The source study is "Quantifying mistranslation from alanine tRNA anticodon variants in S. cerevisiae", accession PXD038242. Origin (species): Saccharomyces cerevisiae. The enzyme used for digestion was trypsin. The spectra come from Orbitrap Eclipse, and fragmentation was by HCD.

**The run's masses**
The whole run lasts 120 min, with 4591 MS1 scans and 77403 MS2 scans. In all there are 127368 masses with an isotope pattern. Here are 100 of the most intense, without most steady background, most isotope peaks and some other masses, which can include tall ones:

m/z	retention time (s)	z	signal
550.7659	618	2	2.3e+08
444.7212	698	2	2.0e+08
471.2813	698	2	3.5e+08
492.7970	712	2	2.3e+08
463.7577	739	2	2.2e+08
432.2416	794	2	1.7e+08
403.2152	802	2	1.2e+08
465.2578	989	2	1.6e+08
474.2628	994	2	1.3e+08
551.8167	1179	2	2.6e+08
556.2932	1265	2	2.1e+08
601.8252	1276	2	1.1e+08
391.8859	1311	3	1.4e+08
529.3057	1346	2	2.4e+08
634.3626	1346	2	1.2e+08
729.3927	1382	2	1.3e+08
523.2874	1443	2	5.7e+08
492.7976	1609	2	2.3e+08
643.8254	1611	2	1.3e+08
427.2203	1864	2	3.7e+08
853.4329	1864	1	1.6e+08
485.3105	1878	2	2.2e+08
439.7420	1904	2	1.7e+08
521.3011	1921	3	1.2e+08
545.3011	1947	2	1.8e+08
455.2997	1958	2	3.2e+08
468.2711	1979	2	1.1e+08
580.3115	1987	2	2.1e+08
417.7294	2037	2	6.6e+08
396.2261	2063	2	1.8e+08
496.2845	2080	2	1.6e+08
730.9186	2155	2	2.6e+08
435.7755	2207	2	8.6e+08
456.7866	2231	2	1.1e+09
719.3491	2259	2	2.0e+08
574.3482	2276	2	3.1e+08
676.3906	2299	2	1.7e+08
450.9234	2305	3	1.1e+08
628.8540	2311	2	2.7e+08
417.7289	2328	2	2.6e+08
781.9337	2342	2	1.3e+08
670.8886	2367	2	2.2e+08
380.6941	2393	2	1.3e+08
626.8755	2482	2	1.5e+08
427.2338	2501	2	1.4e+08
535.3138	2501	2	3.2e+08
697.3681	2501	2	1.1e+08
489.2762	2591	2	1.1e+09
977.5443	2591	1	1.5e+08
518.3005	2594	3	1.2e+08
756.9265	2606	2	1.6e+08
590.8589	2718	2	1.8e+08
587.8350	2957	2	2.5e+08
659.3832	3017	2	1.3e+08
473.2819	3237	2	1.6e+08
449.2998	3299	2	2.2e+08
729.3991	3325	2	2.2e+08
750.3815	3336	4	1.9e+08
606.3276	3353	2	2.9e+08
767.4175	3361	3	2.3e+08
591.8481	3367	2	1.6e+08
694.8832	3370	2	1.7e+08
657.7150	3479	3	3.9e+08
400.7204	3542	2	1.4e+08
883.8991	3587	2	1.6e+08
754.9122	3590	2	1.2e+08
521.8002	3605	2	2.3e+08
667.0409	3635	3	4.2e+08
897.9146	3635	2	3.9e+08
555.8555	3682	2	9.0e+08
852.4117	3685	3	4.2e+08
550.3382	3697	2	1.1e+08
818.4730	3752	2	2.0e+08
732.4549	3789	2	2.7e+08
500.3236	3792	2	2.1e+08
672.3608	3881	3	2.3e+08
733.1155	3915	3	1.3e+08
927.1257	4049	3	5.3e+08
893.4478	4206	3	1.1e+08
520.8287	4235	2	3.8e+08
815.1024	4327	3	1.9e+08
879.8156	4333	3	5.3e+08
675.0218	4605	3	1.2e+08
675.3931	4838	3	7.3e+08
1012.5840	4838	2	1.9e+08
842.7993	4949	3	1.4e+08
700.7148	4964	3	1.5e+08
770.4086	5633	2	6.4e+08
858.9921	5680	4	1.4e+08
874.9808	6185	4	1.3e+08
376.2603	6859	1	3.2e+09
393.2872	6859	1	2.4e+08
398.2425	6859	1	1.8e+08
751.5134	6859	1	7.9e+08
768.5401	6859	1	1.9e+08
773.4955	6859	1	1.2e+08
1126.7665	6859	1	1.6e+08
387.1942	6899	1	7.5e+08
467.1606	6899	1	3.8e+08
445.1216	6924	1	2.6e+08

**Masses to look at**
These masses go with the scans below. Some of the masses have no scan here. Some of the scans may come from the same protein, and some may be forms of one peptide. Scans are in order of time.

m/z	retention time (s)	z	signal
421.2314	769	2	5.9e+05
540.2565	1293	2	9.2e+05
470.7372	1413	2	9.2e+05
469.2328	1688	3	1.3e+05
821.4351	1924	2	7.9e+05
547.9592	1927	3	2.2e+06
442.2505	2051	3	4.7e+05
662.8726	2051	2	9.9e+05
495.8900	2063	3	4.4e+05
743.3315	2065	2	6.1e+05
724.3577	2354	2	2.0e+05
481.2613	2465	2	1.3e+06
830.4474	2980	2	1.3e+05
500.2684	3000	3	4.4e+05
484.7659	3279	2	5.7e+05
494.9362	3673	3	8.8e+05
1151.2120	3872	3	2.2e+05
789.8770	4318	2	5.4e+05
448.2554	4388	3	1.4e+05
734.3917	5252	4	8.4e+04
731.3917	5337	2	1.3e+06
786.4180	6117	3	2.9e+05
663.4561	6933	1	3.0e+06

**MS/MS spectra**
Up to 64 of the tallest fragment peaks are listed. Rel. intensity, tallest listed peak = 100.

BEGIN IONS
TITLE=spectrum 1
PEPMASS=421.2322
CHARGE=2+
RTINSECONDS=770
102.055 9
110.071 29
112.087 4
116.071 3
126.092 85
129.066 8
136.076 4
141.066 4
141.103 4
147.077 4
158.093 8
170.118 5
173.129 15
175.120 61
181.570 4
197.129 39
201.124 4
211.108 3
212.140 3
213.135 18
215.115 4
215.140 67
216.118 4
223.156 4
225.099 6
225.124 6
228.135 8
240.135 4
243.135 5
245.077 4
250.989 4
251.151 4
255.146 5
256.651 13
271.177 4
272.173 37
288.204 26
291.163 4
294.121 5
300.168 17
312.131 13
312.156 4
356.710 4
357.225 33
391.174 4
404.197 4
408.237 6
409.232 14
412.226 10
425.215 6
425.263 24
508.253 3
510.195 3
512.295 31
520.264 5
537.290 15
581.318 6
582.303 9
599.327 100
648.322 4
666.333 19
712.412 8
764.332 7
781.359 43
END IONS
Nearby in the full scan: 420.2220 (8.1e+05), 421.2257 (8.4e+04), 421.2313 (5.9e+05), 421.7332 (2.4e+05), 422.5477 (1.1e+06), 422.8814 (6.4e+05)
Proposed sequence: ELSSHLR
Match probability: 99%
Protein: Low-affinity phosphate transporter PHO91 (PHO91, P27514)
Marked peaks: 102.055 [a1], 110.071 [H immonium], 112.087 [R-NH3 immonium], 158.093 [y1-NH3], 173.129 [int. LS-CO], 175.120 [y1], 201.124 [int. LS], 215.140 [a2], 223.156 [int. HL-CO], 225.099 [int. SH], 225.124 [b2-H2O], 243.135 [b2], 251.151 [int. HL], 256.651 [y4++], 271.177 [y2-NH3], 288.204 [y2], 291.163 [y5-H2O++], 294.121 [int. SSH-H2O], 300.168 [y5++], 312.131 [int. SSH], 312.156 [b3-H2O], 356.710 [y6++], 408.237 [y3-NH3], 412.226 [precursor-H2O++], 425.215 [int. LSSH], 425.263 [y3], 512.295 [y4], 581.318 [y5-H2O], 582.303 [y5-NH3], 599.327 [y5], 712.412 [y6]

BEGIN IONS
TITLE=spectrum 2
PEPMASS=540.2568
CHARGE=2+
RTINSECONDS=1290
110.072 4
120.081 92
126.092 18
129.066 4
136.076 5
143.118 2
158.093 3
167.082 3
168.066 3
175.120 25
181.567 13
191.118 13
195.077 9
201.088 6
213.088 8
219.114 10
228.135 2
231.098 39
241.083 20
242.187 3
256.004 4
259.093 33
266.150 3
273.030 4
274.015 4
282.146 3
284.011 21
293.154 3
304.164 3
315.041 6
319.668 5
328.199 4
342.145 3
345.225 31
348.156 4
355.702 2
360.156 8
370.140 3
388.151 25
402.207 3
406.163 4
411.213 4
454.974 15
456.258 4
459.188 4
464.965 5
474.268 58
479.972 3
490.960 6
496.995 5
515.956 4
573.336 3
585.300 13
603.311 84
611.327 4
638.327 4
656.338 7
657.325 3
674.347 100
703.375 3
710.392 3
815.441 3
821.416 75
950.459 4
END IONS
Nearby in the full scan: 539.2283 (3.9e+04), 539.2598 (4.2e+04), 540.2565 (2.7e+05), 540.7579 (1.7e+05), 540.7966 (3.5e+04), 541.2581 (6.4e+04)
Proposed sequence: EEFAEEK[Acetyl]R
Match probability: 99%
Protein: U3 small nucleolar RNA-associated protein MPP10 (MPP10, P47083)
Marked peaks: 120.081 [F immonium], 126.092 [K(ac)-NH3 immonium], 143.118 [K(ac) immonium], 158.093 [y1-NH3], 175.120 [y1], 191.118 [int. FA-CO], 201.088 [int. AE], 219.114 [int. FA], 231.098 [a2], 241.083 [b2-H2O], 259.093 [b2], 293.154 [y4-H2O++], 328.199 [y2-NH3], 345.225 [y2], 348.156 [int. EFA], 388.151 [b3-H2O], 402.207 [y6-H2O++], 406.163 [b3], 411.213 [y6++], 456.258 [y3-H2O], 459.188 [b4-H2O], 474.268 [y3], 585.300 [y4-H2O], 603.311 [y4], 656.338 [y5-H2O], 657.325 [y5-NH3], 674.347 [y5], 821.416 [y6], 950.459 [y7]

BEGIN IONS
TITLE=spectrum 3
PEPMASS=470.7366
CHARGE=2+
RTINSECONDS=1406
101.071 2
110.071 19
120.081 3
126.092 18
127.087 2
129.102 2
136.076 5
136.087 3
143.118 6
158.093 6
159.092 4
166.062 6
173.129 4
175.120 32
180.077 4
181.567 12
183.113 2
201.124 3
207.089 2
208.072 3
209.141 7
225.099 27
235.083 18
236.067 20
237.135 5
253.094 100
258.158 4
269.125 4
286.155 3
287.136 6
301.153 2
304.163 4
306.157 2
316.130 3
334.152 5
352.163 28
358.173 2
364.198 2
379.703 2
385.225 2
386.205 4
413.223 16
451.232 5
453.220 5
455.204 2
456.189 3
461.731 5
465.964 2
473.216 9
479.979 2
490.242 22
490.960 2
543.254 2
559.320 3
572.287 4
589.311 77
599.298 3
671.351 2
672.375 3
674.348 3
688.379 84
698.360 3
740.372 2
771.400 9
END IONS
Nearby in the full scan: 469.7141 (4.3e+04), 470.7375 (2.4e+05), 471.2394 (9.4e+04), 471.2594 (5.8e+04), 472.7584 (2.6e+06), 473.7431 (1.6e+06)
Proposed sequence: DHVVWER
Match probability: 99%
Protein: Low-affinity phosphate transporter PHO91 (PHO91, P27514)
Marked peaks: 110.071 [H immonium], 158.093 [y1-NH3], 159.092 [W immonium], 175.120 [y1], 209.141 [int. HV-CO], 225.099 [a2], 235.083 [b2-H2O], 237.135 [int. HV], 253.094 [b2], 286.155 [y2-H2O], 287.136 [y2-NH3], 304.163 [y2], 316.130 [int. WE], 334.152 [b3-H2O], 352.163 [b3], 385.225 [int. VVW], 413.223 [y6++], 451.232 [b4], 461.731 [precursor-H2O++], 473.216 [y3-NH3], 490.242 [y3], 572.287 [y4-NH3], 589.311 [y4], 671.351 [y5-NH3], 688.379 [y5]

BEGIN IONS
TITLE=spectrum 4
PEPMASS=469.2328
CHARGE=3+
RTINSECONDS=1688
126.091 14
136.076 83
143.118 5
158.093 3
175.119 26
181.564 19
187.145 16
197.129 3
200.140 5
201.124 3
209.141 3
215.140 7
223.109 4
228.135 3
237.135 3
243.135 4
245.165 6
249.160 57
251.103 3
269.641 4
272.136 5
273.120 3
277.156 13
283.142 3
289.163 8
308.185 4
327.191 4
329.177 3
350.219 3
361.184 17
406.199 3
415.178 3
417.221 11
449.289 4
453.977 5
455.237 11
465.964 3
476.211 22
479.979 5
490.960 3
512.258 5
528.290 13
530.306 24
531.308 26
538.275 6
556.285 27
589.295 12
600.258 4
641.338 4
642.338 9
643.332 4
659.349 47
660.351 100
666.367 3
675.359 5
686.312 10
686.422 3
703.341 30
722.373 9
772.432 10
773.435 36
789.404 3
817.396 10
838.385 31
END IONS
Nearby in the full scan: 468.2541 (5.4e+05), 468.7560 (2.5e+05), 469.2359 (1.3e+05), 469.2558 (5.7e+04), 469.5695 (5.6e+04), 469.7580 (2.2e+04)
Proposed sequence: RPSNTFNLDADR
Match probability: 99%
Protein: Low-affinity phosphate transporter PHO91 (PHO91, P27514)
Marked peaks: 158.093 [y1-NH3], 175.119 [y1], 237.135 [b2-NH3], 269.641 [b5-H2O++], 272.136 [y2-H2O], 273.120 [y2-NH3], 361.184 [y3], 455.237 [b4], 476.211 [y4], 528.290 [a5], 538.275 [b5-H2O], 556.285 [b5], 589.295 [y5], 703.341 [precursor++], 789.404 [a7], 817.396 [b7]
Looks chimeric with: YLELQNR, charge 2, m/z 468.25; its peaks: 277.156 [b2], 289.163 [y2], 406.199 [b3], 417.221 [y3], 530.306 [y4], 659.349 [y5], 772.432 [y6]

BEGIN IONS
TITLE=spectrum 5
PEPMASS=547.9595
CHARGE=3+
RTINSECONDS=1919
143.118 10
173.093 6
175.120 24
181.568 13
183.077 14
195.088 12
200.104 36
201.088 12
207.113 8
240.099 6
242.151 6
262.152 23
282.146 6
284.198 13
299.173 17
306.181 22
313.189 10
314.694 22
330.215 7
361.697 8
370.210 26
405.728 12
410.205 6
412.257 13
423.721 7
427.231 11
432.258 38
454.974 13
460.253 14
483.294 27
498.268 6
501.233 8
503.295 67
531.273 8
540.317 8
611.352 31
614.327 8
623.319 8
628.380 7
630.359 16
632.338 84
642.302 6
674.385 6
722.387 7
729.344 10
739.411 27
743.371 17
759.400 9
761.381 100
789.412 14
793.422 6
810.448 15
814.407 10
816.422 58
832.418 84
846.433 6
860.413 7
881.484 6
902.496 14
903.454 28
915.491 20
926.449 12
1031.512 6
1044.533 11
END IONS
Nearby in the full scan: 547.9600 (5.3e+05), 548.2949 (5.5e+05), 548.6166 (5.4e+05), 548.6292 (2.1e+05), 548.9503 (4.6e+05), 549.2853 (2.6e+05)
Proposed sequence: AQIK[Acetyl]QQAAEEAK[Acetyl]SR
Match probability: 90%
Protein: Ribosome biogenesis protein BRX1 (BRX1, Q08235)
Marked peaks: 143.118 [K(ac) immonium], 173.093 [int. AE-CO], 175.120 [y1], 183.077 [b2-NH3], 200.104 [b2], 201.088 [int. AE], 242.151 [b4++], 262.152 [y2], 284.198 [int. IK[Acetyl]], 299.173 [int. K[Acetyl]Q], 306.181 [b5++], 313.189 [b3], 361.697 [b6-NH3++], 370.210 [b6++], 405.728 [b7++], 412.257 [int. QIK[Acetyl]], 427.231 [int. K[Acetyl]QQ], 432.258 [y3], 483.294 [b4], 498.268 [int. K[Acetyl]QQA], 503.295 [y4], 540.317 [int. QIK[Acetyl]Q], 611.352 [b5], 614.327 [y5-H2O], 632.338 [y5], 722.387 [b6-NH3], 739.411 [b6], 743.371 [y6-H2O], 761.381 [y6], 793.422 [b7-NH3], 810.448 [b7], 814.407 [y7-H2O], 832.418 [y7], 881.484 [b8], 903.454 [y8], 1031.512 [y9]

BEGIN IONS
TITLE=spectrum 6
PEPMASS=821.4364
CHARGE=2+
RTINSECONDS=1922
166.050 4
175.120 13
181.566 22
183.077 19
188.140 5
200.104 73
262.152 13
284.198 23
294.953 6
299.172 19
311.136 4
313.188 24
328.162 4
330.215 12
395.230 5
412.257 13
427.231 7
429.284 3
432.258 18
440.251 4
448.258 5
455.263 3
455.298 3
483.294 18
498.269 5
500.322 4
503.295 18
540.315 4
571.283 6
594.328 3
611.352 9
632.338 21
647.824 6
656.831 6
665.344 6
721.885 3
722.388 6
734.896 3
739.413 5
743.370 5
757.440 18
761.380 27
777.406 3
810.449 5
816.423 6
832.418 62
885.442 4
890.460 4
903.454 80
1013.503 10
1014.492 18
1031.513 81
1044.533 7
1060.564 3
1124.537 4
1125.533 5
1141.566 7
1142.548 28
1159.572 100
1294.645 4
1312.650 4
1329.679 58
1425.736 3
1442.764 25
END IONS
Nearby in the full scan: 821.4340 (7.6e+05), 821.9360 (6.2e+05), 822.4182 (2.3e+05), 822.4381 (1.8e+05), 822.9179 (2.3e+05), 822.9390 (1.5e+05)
The same neutral mass as scan 5, at another charge and at about the same time. Recurring here: scan 5's y2, y3, y4, y5, y6, y7, y8 and y9.
Proposed sequence: AQIK[Acetyl]QQAAEEAK[Acetyl]SR
Match probability: 90%
Protein: Ribosome biogenesis protein BRX1 (BRX1, Q08235)
Marked peaks: 175.120 [y1], 183.077 [b2-NH3], 200.104 [b2], 262.152 [y2], 284.198 [int. IK[Acetyl]], 299.172 [int. K[Acetyl]Q], 313.188 [b3], 328.162 [int. QQA], 412.257 [int. QIK[Acetyl]], 427.231 [int. K[Acetyl]QQ], 432.258 [y3], 455.298 [a4], 483.294 [b4], 498.269 [int. K[Acetyl]QQA], 503.295 [y4], 540.315 [int. QIK[Acetyl]Q], 571.283 [y10-H2O++], 594.328 [b5-NH3], 611.352 [b5], 632.338 [y5], 656.831 [y11-NH3++], 665.344 [y11++], 721.885 [y12++], 722.388 [b6-NH3], 739.413 [b6], 743.370 [y6-H2O], 761.380 [y6], 777.406 [y13-NH3++], 810.449 [b7], 832.418 [y7], 885.442 [y8-H2O], 903.454 [y8], 1013.503 [y9-H2O], 1014.492 [y9-NH3], 1031.513 [y9], 1141.566 [y10-H2O], 1142.548 [y10-NH3], 1159.572 [y10], 1312.650 [y11-NH3], 1329.679 [y11], 1425.736 [y12-NH3], 1442.764 [y12]

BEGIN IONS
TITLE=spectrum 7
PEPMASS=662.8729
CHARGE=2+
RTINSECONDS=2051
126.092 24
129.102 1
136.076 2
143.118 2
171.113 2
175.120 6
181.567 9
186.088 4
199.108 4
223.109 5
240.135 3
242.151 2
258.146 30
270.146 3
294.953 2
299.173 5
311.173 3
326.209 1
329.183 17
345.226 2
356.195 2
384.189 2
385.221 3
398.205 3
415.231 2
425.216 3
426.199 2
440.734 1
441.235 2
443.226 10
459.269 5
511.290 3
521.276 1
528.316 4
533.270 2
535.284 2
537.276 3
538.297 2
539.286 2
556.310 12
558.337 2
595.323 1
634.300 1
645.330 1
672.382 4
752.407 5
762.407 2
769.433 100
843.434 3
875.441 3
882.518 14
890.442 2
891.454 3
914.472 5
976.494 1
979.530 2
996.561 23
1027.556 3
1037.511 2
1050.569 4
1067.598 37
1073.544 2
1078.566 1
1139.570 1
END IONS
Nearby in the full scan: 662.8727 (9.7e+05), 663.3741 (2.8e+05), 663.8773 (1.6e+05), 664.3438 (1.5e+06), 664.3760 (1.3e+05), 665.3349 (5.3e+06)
Proposed sequence: SK[Acetyl]ANLPNVNK[Acetyl]R
Match probability: 90%
Protein: U3 small nucleolar RNA-associated protein MPP10 (MPP10, P47083)
Marked peaks: 126.092 [K(ac)-NH3 immonium], 143.118 [K(ac) immonium], 175.120 [y1], 186.088 [int. AN], 240.135 [b2-H2O], 242.151 [int. K[Acetyl]A], 258.146 [b2], 270.146 [b5-NH3++], 299.173 [int. ANL], 311.173 [b3-H2O], 329.183 [b3], 345.226 [y2], 356.195 [int. K[Acetyl]AN], 385.221 [y6++], 415.231 [a4], 425.216 [b4-H2O], 426.199 [b4-NH3], 443.226 [b4], 459.269 [y3], 528.316 [a5], 538.297 [b5-H2O], 539.286 [b5-NH3], 556.310 [b5], 558.337 [y4], 595.323 [int. PNVNK[Acetyl]], 672.382 [y5], 752.407 [y6-NH3], 769.433 [y6], 882.518 [y7], 979.530 [y8-NH3], 996.561 [y8], 1050.569 [y9-NH3], 1067.598 [y9]

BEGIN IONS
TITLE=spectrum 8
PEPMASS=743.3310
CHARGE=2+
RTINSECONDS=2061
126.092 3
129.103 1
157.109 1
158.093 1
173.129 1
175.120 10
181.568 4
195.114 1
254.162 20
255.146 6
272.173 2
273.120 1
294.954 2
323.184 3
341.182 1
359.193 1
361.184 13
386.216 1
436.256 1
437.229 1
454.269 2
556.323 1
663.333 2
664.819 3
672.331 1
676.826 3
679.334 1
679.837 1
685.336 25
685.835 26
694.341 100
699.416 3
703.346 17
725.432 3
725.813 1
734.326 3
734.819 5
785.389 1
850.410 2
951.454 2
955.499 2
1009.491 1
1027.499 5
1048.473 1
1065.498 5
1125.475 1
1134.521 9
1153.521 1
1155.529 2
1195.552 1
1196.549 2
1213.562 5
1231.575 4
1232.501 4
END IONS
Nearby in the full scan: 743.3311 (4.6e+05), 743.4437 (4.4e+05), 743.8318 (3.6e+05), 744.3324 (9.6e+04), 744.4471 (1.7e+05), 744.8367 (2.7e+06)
Proposed sequence: RPS[Phospho]NTFNLDADR
Match probability: 99%
Protein: Low-affinity phosphate transporter PHO91 (PHO91, P27514)
Marked peaks: 157.109 [y1-H2O], 158.093 [y1-NH3], 175.120 [y1], 254.162 [b2], 273.120 [y2-NH3], 323.184 [b3-H3PO4], 361.184 [y3], 437.229 [b4-H3PO4], 685.336 [b6-H3PO4], 694.341 [precursor-H3PO4++], 703.346 [y6], 734.326 [precursor-H2O++], 734.819 [precursor-NH3++], 850.410 [y7], 951.454 [y8], 1027.499 [b9-H3PO4], 1048.473 [y9-NH3], 1065.498 [y9], 1125.475 [b9], 1134.521 [y10-H3PO4], 1213.562 [b11-H3PO4], 1231.575 [y11-H3PO4], 1232.501 [y10]

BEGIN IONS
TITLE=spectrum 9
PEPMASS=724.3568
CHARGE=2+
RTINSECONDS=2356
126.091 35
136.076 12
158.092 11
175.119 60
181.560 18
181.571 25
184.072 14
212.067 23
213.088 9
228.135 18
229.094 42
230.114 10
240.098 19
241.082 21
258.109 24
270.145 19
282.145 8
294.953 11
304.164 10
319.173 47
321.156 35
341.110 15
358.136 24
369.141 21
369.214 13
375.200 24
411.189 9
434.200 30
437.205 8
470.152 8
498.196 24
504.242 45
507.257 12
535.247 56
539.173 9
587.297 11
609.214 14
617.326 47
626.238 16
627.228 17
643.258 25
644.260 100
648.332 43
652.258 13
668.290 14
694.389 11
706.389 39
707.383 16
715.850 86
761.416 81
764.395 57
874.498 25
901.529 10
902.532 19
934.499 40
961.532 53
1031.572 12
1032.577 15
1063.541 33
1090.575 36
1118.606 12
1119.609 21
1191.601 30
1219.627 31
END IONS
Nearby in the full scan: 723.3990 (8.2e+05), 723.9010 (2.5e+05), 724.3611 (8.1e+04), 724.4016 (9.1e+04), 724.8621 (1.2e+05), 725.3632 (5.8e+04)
Proposed sequence: NNEESILITN[Deamidated]GSR
Match probability: 99%
Protein: Autophagy-related protein 21 (ATG21, Q02887)
Marked peaks: 158.092 [y1-NH3], 175.119 [y1], 212.067 [b2-NH3], 229.094 [b2], 319.173 [y3], 341.110 [b3-NH3], 358.136 [b3], 434.200 [y4], 470.152 [b4-NH3], 535.247 [y5], 648.332 [y6], 761.416 [y7], 874.498 [y8], 961.532 [y9], 1090.575 [y10], 1219.627 [y11]

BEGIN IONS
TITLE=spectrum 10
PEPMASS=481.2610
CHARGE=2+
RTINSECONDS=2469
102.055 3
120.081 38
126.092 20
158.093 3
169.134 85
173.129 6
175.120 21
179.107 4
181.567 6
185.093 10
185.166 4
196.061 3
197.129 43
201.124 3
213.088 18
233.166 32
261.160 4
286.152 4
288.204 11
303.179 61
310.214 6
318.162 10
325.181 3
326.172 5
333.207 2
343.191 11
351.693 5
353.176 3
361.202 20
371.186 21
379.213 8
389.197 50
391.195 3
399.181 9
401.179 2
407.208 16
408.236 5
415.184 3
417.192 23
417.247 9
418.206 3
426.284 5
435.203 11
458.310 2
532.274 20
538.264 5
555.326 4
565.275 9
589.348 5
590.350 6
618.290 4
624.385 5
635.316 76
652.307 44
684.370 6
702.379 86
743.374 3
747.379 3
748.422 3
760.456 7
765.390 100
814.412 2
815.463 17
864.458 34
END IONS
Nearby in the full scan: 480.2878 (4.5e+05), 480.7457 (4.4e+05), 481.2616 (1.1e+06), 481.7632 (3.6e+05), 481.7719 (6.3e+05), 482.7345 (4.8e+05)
Proposed sequence: PVLSFDQR
Match probability: 99%
Protein: Ribosome biogenesis protein BRX1 (BRX1, Q08235)
Marked peaks: 120.081 [F immonium], 158.093 [y1-NH3], 169.134 [a2], 173.129 [int. LS-CO], 175.120 [y1], 197.129 [b2], 201.124 [int. LS], 286.152 [y2-NH3], 303.179 [y2], 310.214 [b3], 401.179 [y3-NH3], 418.206 [y3], 565.275 [y4], 652.307 [y5], 747.379 [y6-H2O], 765.390 [y6], 864.458 [y7]

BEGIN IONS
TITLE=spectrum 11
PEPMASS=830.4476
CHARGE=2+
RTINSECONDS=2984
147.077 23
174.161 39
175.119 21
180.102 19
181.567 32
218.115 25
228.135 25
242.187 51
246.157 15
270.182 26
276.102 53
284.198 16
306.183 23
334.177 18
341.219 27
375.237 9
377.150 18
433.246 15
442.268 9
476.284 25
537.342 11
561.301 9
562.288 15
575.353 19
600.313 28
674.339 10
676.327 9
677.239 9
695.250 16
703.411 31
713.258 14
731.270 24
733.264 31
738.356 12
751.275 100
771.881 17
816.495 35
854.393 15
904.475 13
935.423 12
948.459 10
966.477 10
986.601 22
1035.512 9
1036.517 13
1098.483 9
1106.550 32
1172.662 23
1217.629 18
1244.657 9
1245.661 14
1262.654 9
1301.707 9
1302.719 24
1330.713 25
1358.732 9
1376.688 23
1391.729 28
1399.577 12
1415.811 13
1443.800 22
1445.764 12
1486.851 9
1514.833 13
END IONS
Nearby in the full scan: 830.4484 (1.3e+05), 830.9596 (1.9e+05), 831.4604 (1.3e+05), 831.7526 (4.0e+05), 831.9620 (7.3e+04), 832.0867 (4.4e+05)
Proposed sequence: LK[Acetyl]NGVAMSK[Acetyl]EELTR
Match probability: 40%
Protein: U3 small nucleolar RNA-associated protein MPP10 (MPP10, P47083), if the peptide is right
Marked peaks: 175.119 [y1], 284.198 [b2], 904.475 [y7], 1035.512 [y8], 1106.550 [y9], 1262.654 [y11], 1376.688 [y12]

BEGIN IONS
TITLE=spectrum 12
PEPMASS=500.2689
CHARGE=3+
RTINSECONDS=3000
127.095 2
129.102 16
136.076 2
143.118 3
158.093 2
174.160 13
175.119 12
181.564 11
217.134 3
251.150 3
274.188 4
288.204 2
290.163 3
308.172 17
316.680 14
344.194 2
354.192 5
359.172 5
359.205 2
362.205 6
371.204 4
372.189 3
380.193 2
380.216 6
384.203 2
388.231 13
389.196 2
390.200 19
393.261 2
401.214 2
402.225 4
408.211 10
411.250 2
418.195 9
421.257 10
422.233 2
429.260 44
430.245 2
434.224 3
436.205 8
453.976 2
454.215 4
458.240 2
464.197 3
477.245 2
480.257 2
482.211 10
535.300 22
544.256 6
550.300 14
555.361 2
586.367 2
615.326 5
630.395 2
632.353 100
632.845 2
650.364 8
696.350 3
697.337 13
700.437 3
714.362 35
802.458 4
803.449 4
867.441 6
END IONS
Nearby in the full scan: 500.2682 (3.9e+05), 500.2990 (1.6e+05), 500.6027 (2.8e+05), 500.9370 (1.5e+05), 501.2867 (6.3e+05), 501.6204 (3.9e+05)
Proposed sequence: GLHLEM[Oxidation]K[Acetyl]PFNVR
Match probability: 99%
Protein: NADPH-dependent 1-acyldihydroxyacetone phosphate reductase (AYR1, P40471)
Marked peaks: 143.118 [a2], 158.093 [y1-NH3], 175.119 [y1], 251.150 [int. LH], 274.188 [y2], 290.163 [b3-H2O], 308.172 [b3], 316.680 [y5++], 359.172 [int. PFN], 371.204 [y3-NH3], 380.193 [int. HLE], 388.231 [y3], 393.261 [a4], 421.257 [b4], 434.224 [b7++], 458.240 [int. PFNV], 535.300 [y4], 550.300 [b5], 615.326 [y5-NH3], 632.353 [y5], 697.337 [b6], 802.458 [y6], 803.449 [b7-CH4SO], 867.441 [b7]

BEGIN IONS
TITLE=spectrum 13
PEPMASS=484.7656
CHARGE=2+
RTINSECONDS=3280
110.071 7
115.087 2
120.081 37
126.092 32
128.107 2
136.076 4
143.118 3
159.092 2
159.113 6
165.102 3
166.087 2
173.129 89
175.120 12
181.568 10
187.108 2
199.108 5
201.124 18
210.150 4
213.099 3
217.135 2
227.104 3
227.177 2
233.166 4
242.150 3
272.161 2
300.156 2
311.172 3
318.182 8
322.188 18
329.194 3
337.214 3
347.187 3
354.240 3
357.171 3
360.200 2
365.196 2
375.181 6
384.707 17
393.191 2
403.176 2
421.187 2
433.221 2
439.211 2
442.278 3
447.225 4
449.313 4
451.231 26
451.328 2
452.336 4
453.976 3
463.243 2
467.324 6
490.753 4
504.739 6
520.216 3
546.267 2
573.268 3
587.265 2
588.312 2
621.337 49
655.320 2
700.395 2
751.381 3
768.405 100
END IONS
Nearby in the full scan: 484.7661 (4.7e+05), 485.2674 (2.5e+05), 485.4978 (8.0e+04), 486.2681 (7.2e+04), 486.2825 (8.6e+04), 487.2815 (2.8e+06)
Proposed sequence: SLFK[Acetyl]EFR
Match probability: 99%
Protein: Autophagy-related protein 21 (ATG21, Q02887)
Marked peaks: 120.081 [F immonium], 126.092 [K(ac)-NH3 immonium], 143.118 [K(ac) immonium], 173.129 [a2], 175.120 [y1], 201.124 [b2], 272.161 [int. K[Acetyl]E-CO], 300.156 [int. K[Acetyl]E], 311.172 [y4++], 318.182 [int. FK[Acetyl]], 322.188 [y2], 384.707 [y5++], 433.221 [y3-H2O], 447.225 [int. FK[Acetyl]E], 451.231 [y3], 621.337 [y4], 751.381 [y5-NH3], 768.405 [y5]

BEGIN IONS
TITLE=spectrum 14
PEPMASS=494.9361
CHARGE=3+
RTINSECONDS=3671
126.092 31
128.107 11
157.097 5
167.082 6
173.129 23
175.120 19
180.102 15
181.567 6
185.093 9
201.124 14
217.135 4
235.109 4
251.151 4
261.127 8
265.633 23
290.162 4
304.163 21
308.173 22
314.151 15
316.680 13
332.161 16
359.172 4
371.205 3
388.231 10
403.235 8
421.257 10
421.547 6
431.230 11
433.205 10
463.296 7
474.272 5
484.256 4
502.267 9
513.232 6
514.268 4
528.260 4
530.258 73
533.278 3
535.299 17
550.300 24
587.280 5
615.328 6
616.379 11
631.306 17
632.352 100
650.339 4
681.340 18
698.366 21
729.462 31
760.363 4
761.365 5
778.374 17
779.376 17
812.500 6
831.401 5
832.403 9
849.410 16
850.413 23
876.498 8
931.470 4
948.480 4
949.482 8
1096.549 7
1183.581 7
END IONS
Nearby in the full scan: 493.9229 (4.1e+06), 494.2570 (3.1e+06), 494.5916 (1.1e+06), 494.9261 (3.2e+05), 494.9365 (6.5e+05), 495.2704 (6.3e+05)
Relative to scan 12, the neutral mass is about 16.00 Da lighter. Shared peaks include scan 12's b3, b4, b5, y1, y3, y4, y5 and y5++. Moved by the same mass: scan 12's b6 to 681.340.
Proposed sequence: GLHLEMK[Acetyl]PFNVR
Match probability: 99%
Protein: NADPH-dependent 1-acyldihydroxyacetone phosphate reductase (AYR1, P40471)
Marked peaks: 126.092 [K(ac)-NH3 immonium], 175.120 [y1], 290.162 [b3-H2O], 308.173 [b3], 316.680 [y5++], 359.172 [int. PFN], 371.205 [y3-NH3], 388.231 [y3], 421.257 [b4], 535.299 [y4], 550.300 [b5], 615.328 [y5-NH3], 632.352 [y5], 681.340 [b6], 931.470 [b8-NH3]

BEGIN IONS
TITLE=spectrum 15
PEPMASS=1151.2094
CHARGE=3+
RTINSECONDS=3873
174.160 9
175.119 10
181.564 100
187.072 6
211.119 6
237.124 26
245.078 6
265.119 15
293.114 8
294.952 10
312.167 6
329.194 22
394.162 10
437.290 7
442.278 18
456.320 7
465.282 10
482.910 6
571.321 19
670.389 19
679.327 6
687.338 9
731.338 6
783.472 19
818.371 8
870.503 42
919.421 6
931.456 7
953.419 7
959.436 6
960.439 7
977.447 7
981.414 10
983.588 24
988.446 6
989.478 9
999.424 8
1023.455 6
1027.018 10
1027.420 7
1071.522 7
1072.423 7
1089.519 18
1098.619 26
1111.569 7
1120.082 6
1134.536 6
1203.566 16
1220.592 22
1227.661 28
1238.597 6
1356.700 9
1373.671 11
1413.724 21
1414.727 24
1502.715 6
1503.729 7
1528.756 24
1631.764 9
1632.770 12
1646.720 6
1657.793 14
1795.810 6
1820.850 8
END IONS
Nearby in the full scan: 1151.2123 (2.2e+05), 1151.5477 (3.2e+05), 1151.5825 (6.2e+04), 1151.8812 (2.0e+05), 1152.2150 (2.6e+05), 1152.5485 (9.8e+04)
Proposed sequence: TYEISHSTK[Acetyl]NK[Acetyl]EEYEDGEEDISLVEIGPR
Match probability: 90%
Protein: Ribosome biogenesis protein BRX1 (BRX1, Q08235)
Marked peaks: 175.119 [y1], 187.072 [int. GE], 237.124 [a2], 245.078 [int. ED], 265.119 [b2], 293.114 [int. YE], 312.167 [y3-NH3], 329.194 [y3], 394.162 [b3], 442.278 [y4], 571.321 [y5], 670.389 [y6], 687.338 [b11++], 731.338 [b6], 783.472 [y7], 818.371 [b7], 870.503 [y8], 919.421 [b8], 983.588 [y9], 1071.522 [b9-H2O], 1089.519 [b9], 1098.619 [y10], 1203.566 [b10], 1227.661 [y11], 1356.700 [y12], 1373.671 [b11], 1413.724 [y13], 1414.727 [y13 M+1], 1502.715 [b12], 1503.729 [b12 M+1], 1528.756 [y14], 1631.764 [b13], 1632.770 [b13 M+1], 1657.793 [y15], 1820.850 [y16]

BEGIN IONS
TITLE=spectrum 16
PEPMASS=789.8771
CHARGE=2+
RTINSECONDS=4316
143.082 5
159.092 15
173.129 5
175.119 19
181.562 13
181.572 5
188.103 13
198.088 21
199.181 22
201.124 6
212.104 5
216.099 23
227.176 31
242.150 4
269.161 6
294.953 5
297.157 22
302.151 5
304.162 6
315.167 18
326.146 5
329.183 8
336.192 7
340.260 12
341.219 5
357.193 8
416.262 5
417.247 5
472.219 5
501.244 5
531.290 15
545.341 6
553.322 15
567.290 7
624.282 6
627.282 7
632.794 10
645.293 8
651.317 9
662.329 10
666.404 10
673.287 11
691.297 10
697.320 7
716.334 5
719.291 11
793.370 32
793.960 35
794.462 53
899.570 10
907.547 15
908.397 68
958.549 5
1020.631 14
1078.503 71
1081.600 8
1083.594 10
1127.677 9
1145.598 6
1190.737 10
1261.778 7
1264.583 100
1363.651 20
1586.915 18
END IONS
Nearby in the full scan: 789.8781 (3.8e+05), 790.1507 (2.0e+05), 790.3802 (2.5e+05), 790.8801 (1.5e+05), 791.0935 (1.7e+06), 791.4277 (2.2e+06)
Proposed sequence: NTVWK[Acetyl]DMMNLER
Match probability: 99%
Protein: Low-affinity phosphate transporter PHO91 (PHO91, P27514)
Marked peaks: 159.092 [W immonium], 173.129 [int. TV-CO], 175.119 [y1], 188.103 [a2], 198.088 [b2-H2O], 201.124 [int. TV], 216.099 [b2], 297.157 [b3-H2O], 304.162 [y2], 315.167 [b3], 357.193 [int. WK[Acetyl]], 417.247 [y3], 472.219 [int. WK[Acetyl]D], 501.244 [b4], 531.290 [y4], 624.282 [y9-NH3++], 632.794 [y9++], 662.329 [y5], 793.370 [y6], 908.397 [y7], 1078.503 [y8], 1264.583 [y9], 1363.651 [y10]

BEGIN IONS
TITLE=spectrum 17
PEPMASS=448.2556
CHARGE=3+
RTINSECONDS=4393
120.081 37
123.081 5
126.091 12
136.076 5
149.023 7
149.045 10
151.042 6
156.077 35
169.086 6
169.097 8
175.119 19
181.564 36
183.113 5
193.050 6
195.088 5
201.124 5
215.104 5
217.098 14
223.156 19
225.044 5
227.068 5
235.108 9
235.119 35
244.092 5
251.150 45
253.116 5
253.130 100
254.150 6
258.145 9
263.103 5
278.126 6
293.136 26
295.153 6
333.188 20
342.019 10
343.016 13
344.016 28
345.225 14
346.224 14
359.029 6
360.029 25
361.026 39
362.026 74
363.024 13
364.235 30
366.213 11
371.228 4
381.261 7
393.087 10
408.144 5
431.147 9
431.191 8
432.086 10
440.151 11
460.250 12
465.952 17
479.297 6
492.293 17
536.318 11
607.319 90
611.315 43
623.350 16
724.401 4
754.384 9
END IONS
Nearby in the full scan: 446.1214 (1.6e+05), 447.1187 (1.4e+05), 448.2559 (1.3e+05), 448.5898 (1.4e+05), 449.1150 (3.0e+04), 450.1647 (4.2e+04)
Proposed sequence: HLIQDLSGLLPH
Match probability: 99%
Protein: Ribosome biogenesis protein BRX1 (BRX1, Q08235)
Marked peaks: 156.077 [y1], 223.156 [a2], 235.119 [y2-H2O], 251.150 [b2], 253.130 [y2], 258.145 [int. LSG], 346.224 [b3-H2O], 364.235 [b3], 366.213 [y3], 371.228 [int. LSGL], 479.297 [y4], 492.293 [b4], 536.318 [y5], 607.319 [b5], 623.350 [y6]

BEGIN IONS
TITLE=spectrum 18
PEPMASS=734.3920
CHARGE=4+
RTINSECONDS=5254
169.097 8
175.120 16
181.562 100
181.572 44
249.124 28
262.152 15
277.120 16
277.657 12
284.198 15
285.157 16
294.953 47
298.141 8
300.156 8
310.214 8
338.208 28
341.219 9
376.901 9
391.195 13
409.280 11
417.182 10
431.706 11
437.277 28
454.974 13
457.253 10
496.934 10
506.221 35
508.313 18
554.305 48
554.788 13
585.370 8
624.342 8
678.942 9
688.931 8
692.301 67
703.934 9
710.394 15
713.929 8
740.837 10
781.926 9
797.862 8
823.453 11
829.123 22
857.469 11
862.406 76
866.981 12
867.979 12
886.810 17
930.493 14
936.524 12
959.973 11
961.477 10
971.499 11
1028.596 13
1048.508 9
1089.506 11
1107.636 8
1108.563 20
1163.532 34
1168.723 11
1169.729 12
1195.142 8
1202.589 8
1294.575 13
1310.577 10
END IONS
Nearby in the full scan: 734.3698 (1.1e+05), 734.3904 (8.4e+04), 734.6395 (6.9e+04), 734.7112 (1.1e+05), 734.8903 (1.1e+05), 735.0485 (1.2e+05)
Proposed sequence: FESSPHYQLIK[Acetyl]ELLVHNFGVPPNAR
Match probability: 90%
Protein: Ribosome biogenesis protein BRX1 (BRX1, Q08235)
Marked peaks: 175.120 [y1], 249.124 [a2], 277.120 [b2], 277.657 [y5++], 457.253 [y4], 554.305 [y5], 554.788 [y10++], 710.394 [y7], 781.926 [y14++], 857.469 [y8], 866.981 [y15++], 886.810 [y23+++], 971.499 [y9], 1089.506 [b9], 1108.563 [y10], 1202.589 [b10]

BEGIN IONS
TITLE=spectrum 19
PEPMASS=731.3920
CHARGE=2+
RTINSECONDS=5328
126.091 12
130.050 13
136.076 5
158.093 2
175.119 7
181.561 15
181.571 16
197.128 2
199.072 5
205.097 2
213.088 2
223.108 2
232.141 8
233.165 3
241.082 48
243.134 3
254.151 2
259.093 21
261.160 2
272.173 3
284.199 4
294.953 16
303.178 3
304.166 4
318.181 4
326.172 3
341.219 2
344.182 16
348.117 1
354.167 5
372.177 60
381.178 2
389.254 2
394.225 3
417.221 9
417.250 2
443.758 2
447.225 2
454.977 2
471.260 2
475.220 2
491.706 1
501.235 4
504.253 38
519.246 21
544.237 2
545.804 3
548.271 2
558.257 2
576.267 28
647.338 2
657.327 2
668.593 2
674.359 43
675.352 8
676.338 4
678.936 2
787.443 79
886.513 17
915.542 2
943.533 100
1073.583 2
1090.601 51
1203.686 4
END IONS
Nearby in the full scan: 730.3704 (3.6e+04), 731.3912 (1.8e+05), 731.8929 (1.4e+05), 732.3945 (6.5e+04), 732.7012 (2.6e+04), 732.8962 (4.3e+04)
Proposed sequence: [Acetyl]-SELFGVLK[Acetyl]SNAGR
Match probability: 99%
Protein: U3 small nucleolar RNA-associated protein MPP10 (MPP10, P47083)
Marked peaks: 126.091 [K(ac)-NH3 immonium], 130.050 [b1], 158.093 [y1-NH3], 175.119 [y1], 205.097 [int. FG], 232.141 [y2], 233.165 [int. LF-CO], 241.082 [b2-H2O], 243.134 [int. EL], 259.093 [b2], 261.160 [int. LF], 284.199 [int. LK[Acetyl]], 303.178 [y3], 304.166 [int. FGV], 318.181 [int. LFG], 344.182 [a3], 354.167 [b3-H2O], 372.177 [b3], 394.225 [y7++], 417.221 [y4], 417.250 [int. LFGV], 443.758 [y8++], 447.225 [int. ELFG], 501.235 [b4-H2O], 504.253 [y5], 519.246 [b4], 545.804 [y10++], 548.271 [a5], 558.257 [b5-H2O], 576.267 [b5], 657.327 [b6-H2O], 674.359 [y6], 787.443 [y7], 886.513 [y8], 943.533 [y9], 1073.583 [y10-NH3], 1090.601 [y10], 1203.686 [y11]

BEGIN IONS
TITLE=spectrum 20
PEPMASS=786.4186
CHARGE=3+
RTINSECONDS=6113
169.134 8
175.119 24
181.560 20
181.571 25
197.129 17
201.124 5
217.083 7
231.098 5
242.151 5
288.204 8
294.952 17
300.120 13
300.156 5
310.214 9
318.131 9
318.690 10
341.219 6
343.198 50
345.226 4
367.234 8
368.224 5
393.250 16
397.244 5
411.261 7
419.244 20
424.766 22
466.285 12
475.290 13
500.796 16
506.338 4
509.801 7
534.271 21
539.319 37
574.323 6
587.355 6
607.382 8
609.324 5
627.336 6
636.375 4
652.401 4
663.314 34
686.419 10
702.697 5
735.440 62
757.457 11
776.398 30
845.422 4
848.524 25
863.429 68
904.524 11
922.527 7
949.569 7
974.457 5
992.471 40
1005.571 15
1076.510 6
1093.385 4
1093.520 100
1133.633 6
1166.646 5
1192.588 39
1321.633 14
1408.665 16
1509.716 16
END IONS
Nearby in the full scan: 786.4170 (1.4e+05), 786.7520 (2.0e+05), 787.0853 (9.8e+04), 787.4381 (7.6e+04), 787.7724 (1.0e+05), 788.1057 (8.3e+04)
Proposed sequence: [Acetyl]-TAKPVPVITSEVTESLEDMIR
Match probability: 70%
Alternatives: TAK[Acetyl]PVPVITSEVTESLEDMIR 25%
Protein: U3 small nucleolar RNA-associated protein MPP10 (MPP10, P47083)
Marked peaks, assuming the first: 169.134 [int. PV-CO], 175.119 [y1], 197.129 [int. PV], 201.124 [int. VT], 217.083 [int. SE], 231.098 [int. TE], 288.204 [y2], 300.120 [int. TSE-H2O], 310.214 [int. PVI], 318.131 [int. TSE], 318.690 [b6++], 343.198 [b3], 368.224 [b7++], 393.250 [int. PVPV], 411.261 [int. PVIT], 419.244 [y3], 424.766 [b8++], 466.285 [b9-H2O++], 475.290 [b9++], 506.338 [int. PVPVI], 509.801 [b10-H2O++], 534.271 [y4], 539.319 [b5], 574.323 [b11-H2O++], 607.382 [int. PVPVIT], 627.336 [int. PVITSE], 636.375 [b6], 663.314 [y5], 735.440 [b7], 776.398 [y6], 845.422 [y7-H2O], 848.524 [b8], 863.429 [y7], 949.569 [b9], 974.457 [y8-H2O], 992.471 [y8], 1093.520 [y9], 1192.588 [y10], 1321.633 [y11], 1408.665 [y12], 1509.716 [y13]

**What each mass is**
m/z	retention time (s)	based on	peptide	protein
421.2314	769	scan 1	ELSSHLR	PHO91
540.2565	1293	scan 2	EEFAEEK[Acetyl]R	MPP10
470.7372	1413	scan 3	DHVVWER	PHO91
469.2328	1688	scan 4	RPSNTFNLDADR	PHO91
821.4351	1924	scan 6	AQIK[Acetyl]QQAAEEAK[Acetyl]SR	BRX1
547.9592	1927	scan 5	AQIK[Acetyl]QQAAEEAK[Acetyl]SR	BRX1
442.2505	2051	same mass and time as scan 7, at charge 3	SK[Acetyl]ANLPNVNK[Acetyl]R	MPP10
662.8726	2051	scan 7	SK[Acetyl]ANLPNVNK[Acetyl]R	MPP10
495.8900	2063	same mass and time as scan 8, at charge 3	RPS[Phospho]NTFNLDADR	PHO91
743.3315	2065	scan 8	RPS[Phospho]NTFNLDADR	PHO91
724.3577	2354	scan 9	NNEESILITN[Deamidated]GSR	ATG21
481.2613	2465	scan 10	PVLSFDQR	BRX1
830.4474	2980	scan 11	LK[Acetyl]NGVAMSK[Acetyl]EELTR (only a guess)	MPP10, if the peptide is right
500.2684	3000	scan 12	GLHLEM[Oxidation]K[Acetyl]PFNVR	AYR1
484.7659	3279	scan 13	SLFK[Acetyl]EFR	ATG21
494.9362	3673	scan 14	GLHLEMK[Acetyl]PFNVR	AYR1
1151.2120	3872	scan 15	TYEISHSTK[Acetyl]NK[Acetyl]EEYEDGEEDISLVEIGPR	BRX1
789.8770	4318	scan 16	NTVWK[Acetyl]DMMNLER	PHO91
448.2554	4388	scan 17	HLIQDLSGLLPH	BRX1
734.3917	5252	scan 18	FESSPHYQLIK[Acetyl]ELLVHNFGVPPNAR	BRX1
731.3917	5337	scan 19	[Acetyl]-SELFGVLK[Acetyl]SNAGR	MPP10
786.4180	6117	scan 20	[Acetyl]-TAKPVPVITSEVTESLEDMIR (site uncertain)	MPP10
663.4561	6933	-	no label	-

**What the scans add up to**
- Scans 1, 3, 4, 8 and 16: 4 peptides of Low-affinity phosphate transporter PHO91 (PHO91, P27514). These scans cover residues 293-304 and 334-359 of its 894 residues.
- Scans 2, 7, 19 and 20: 4 peptides of U3 small nucleolar RNA-associated protein MPP10 (MPP10, P47083). These scans cover residues 2-14, 159-166, 350-370 and 537-547 of its 593 residues. Scan 11 may belong here too.
- Scans 5, 6, 10, 15, 17 and 18: 5 peptides of Ribosome biogenesis protein BRX1 (BRX1, Q08235). These scans cover residues 47-58, 135-167, 190-218 and 250-263 of its 291 residues.
- Scans 9 and 13: 2 peptides of Autophagy-related protein 21 (ATG21, Q02887). These scans cover residues 59-71 and 337-343 of its 496 residues.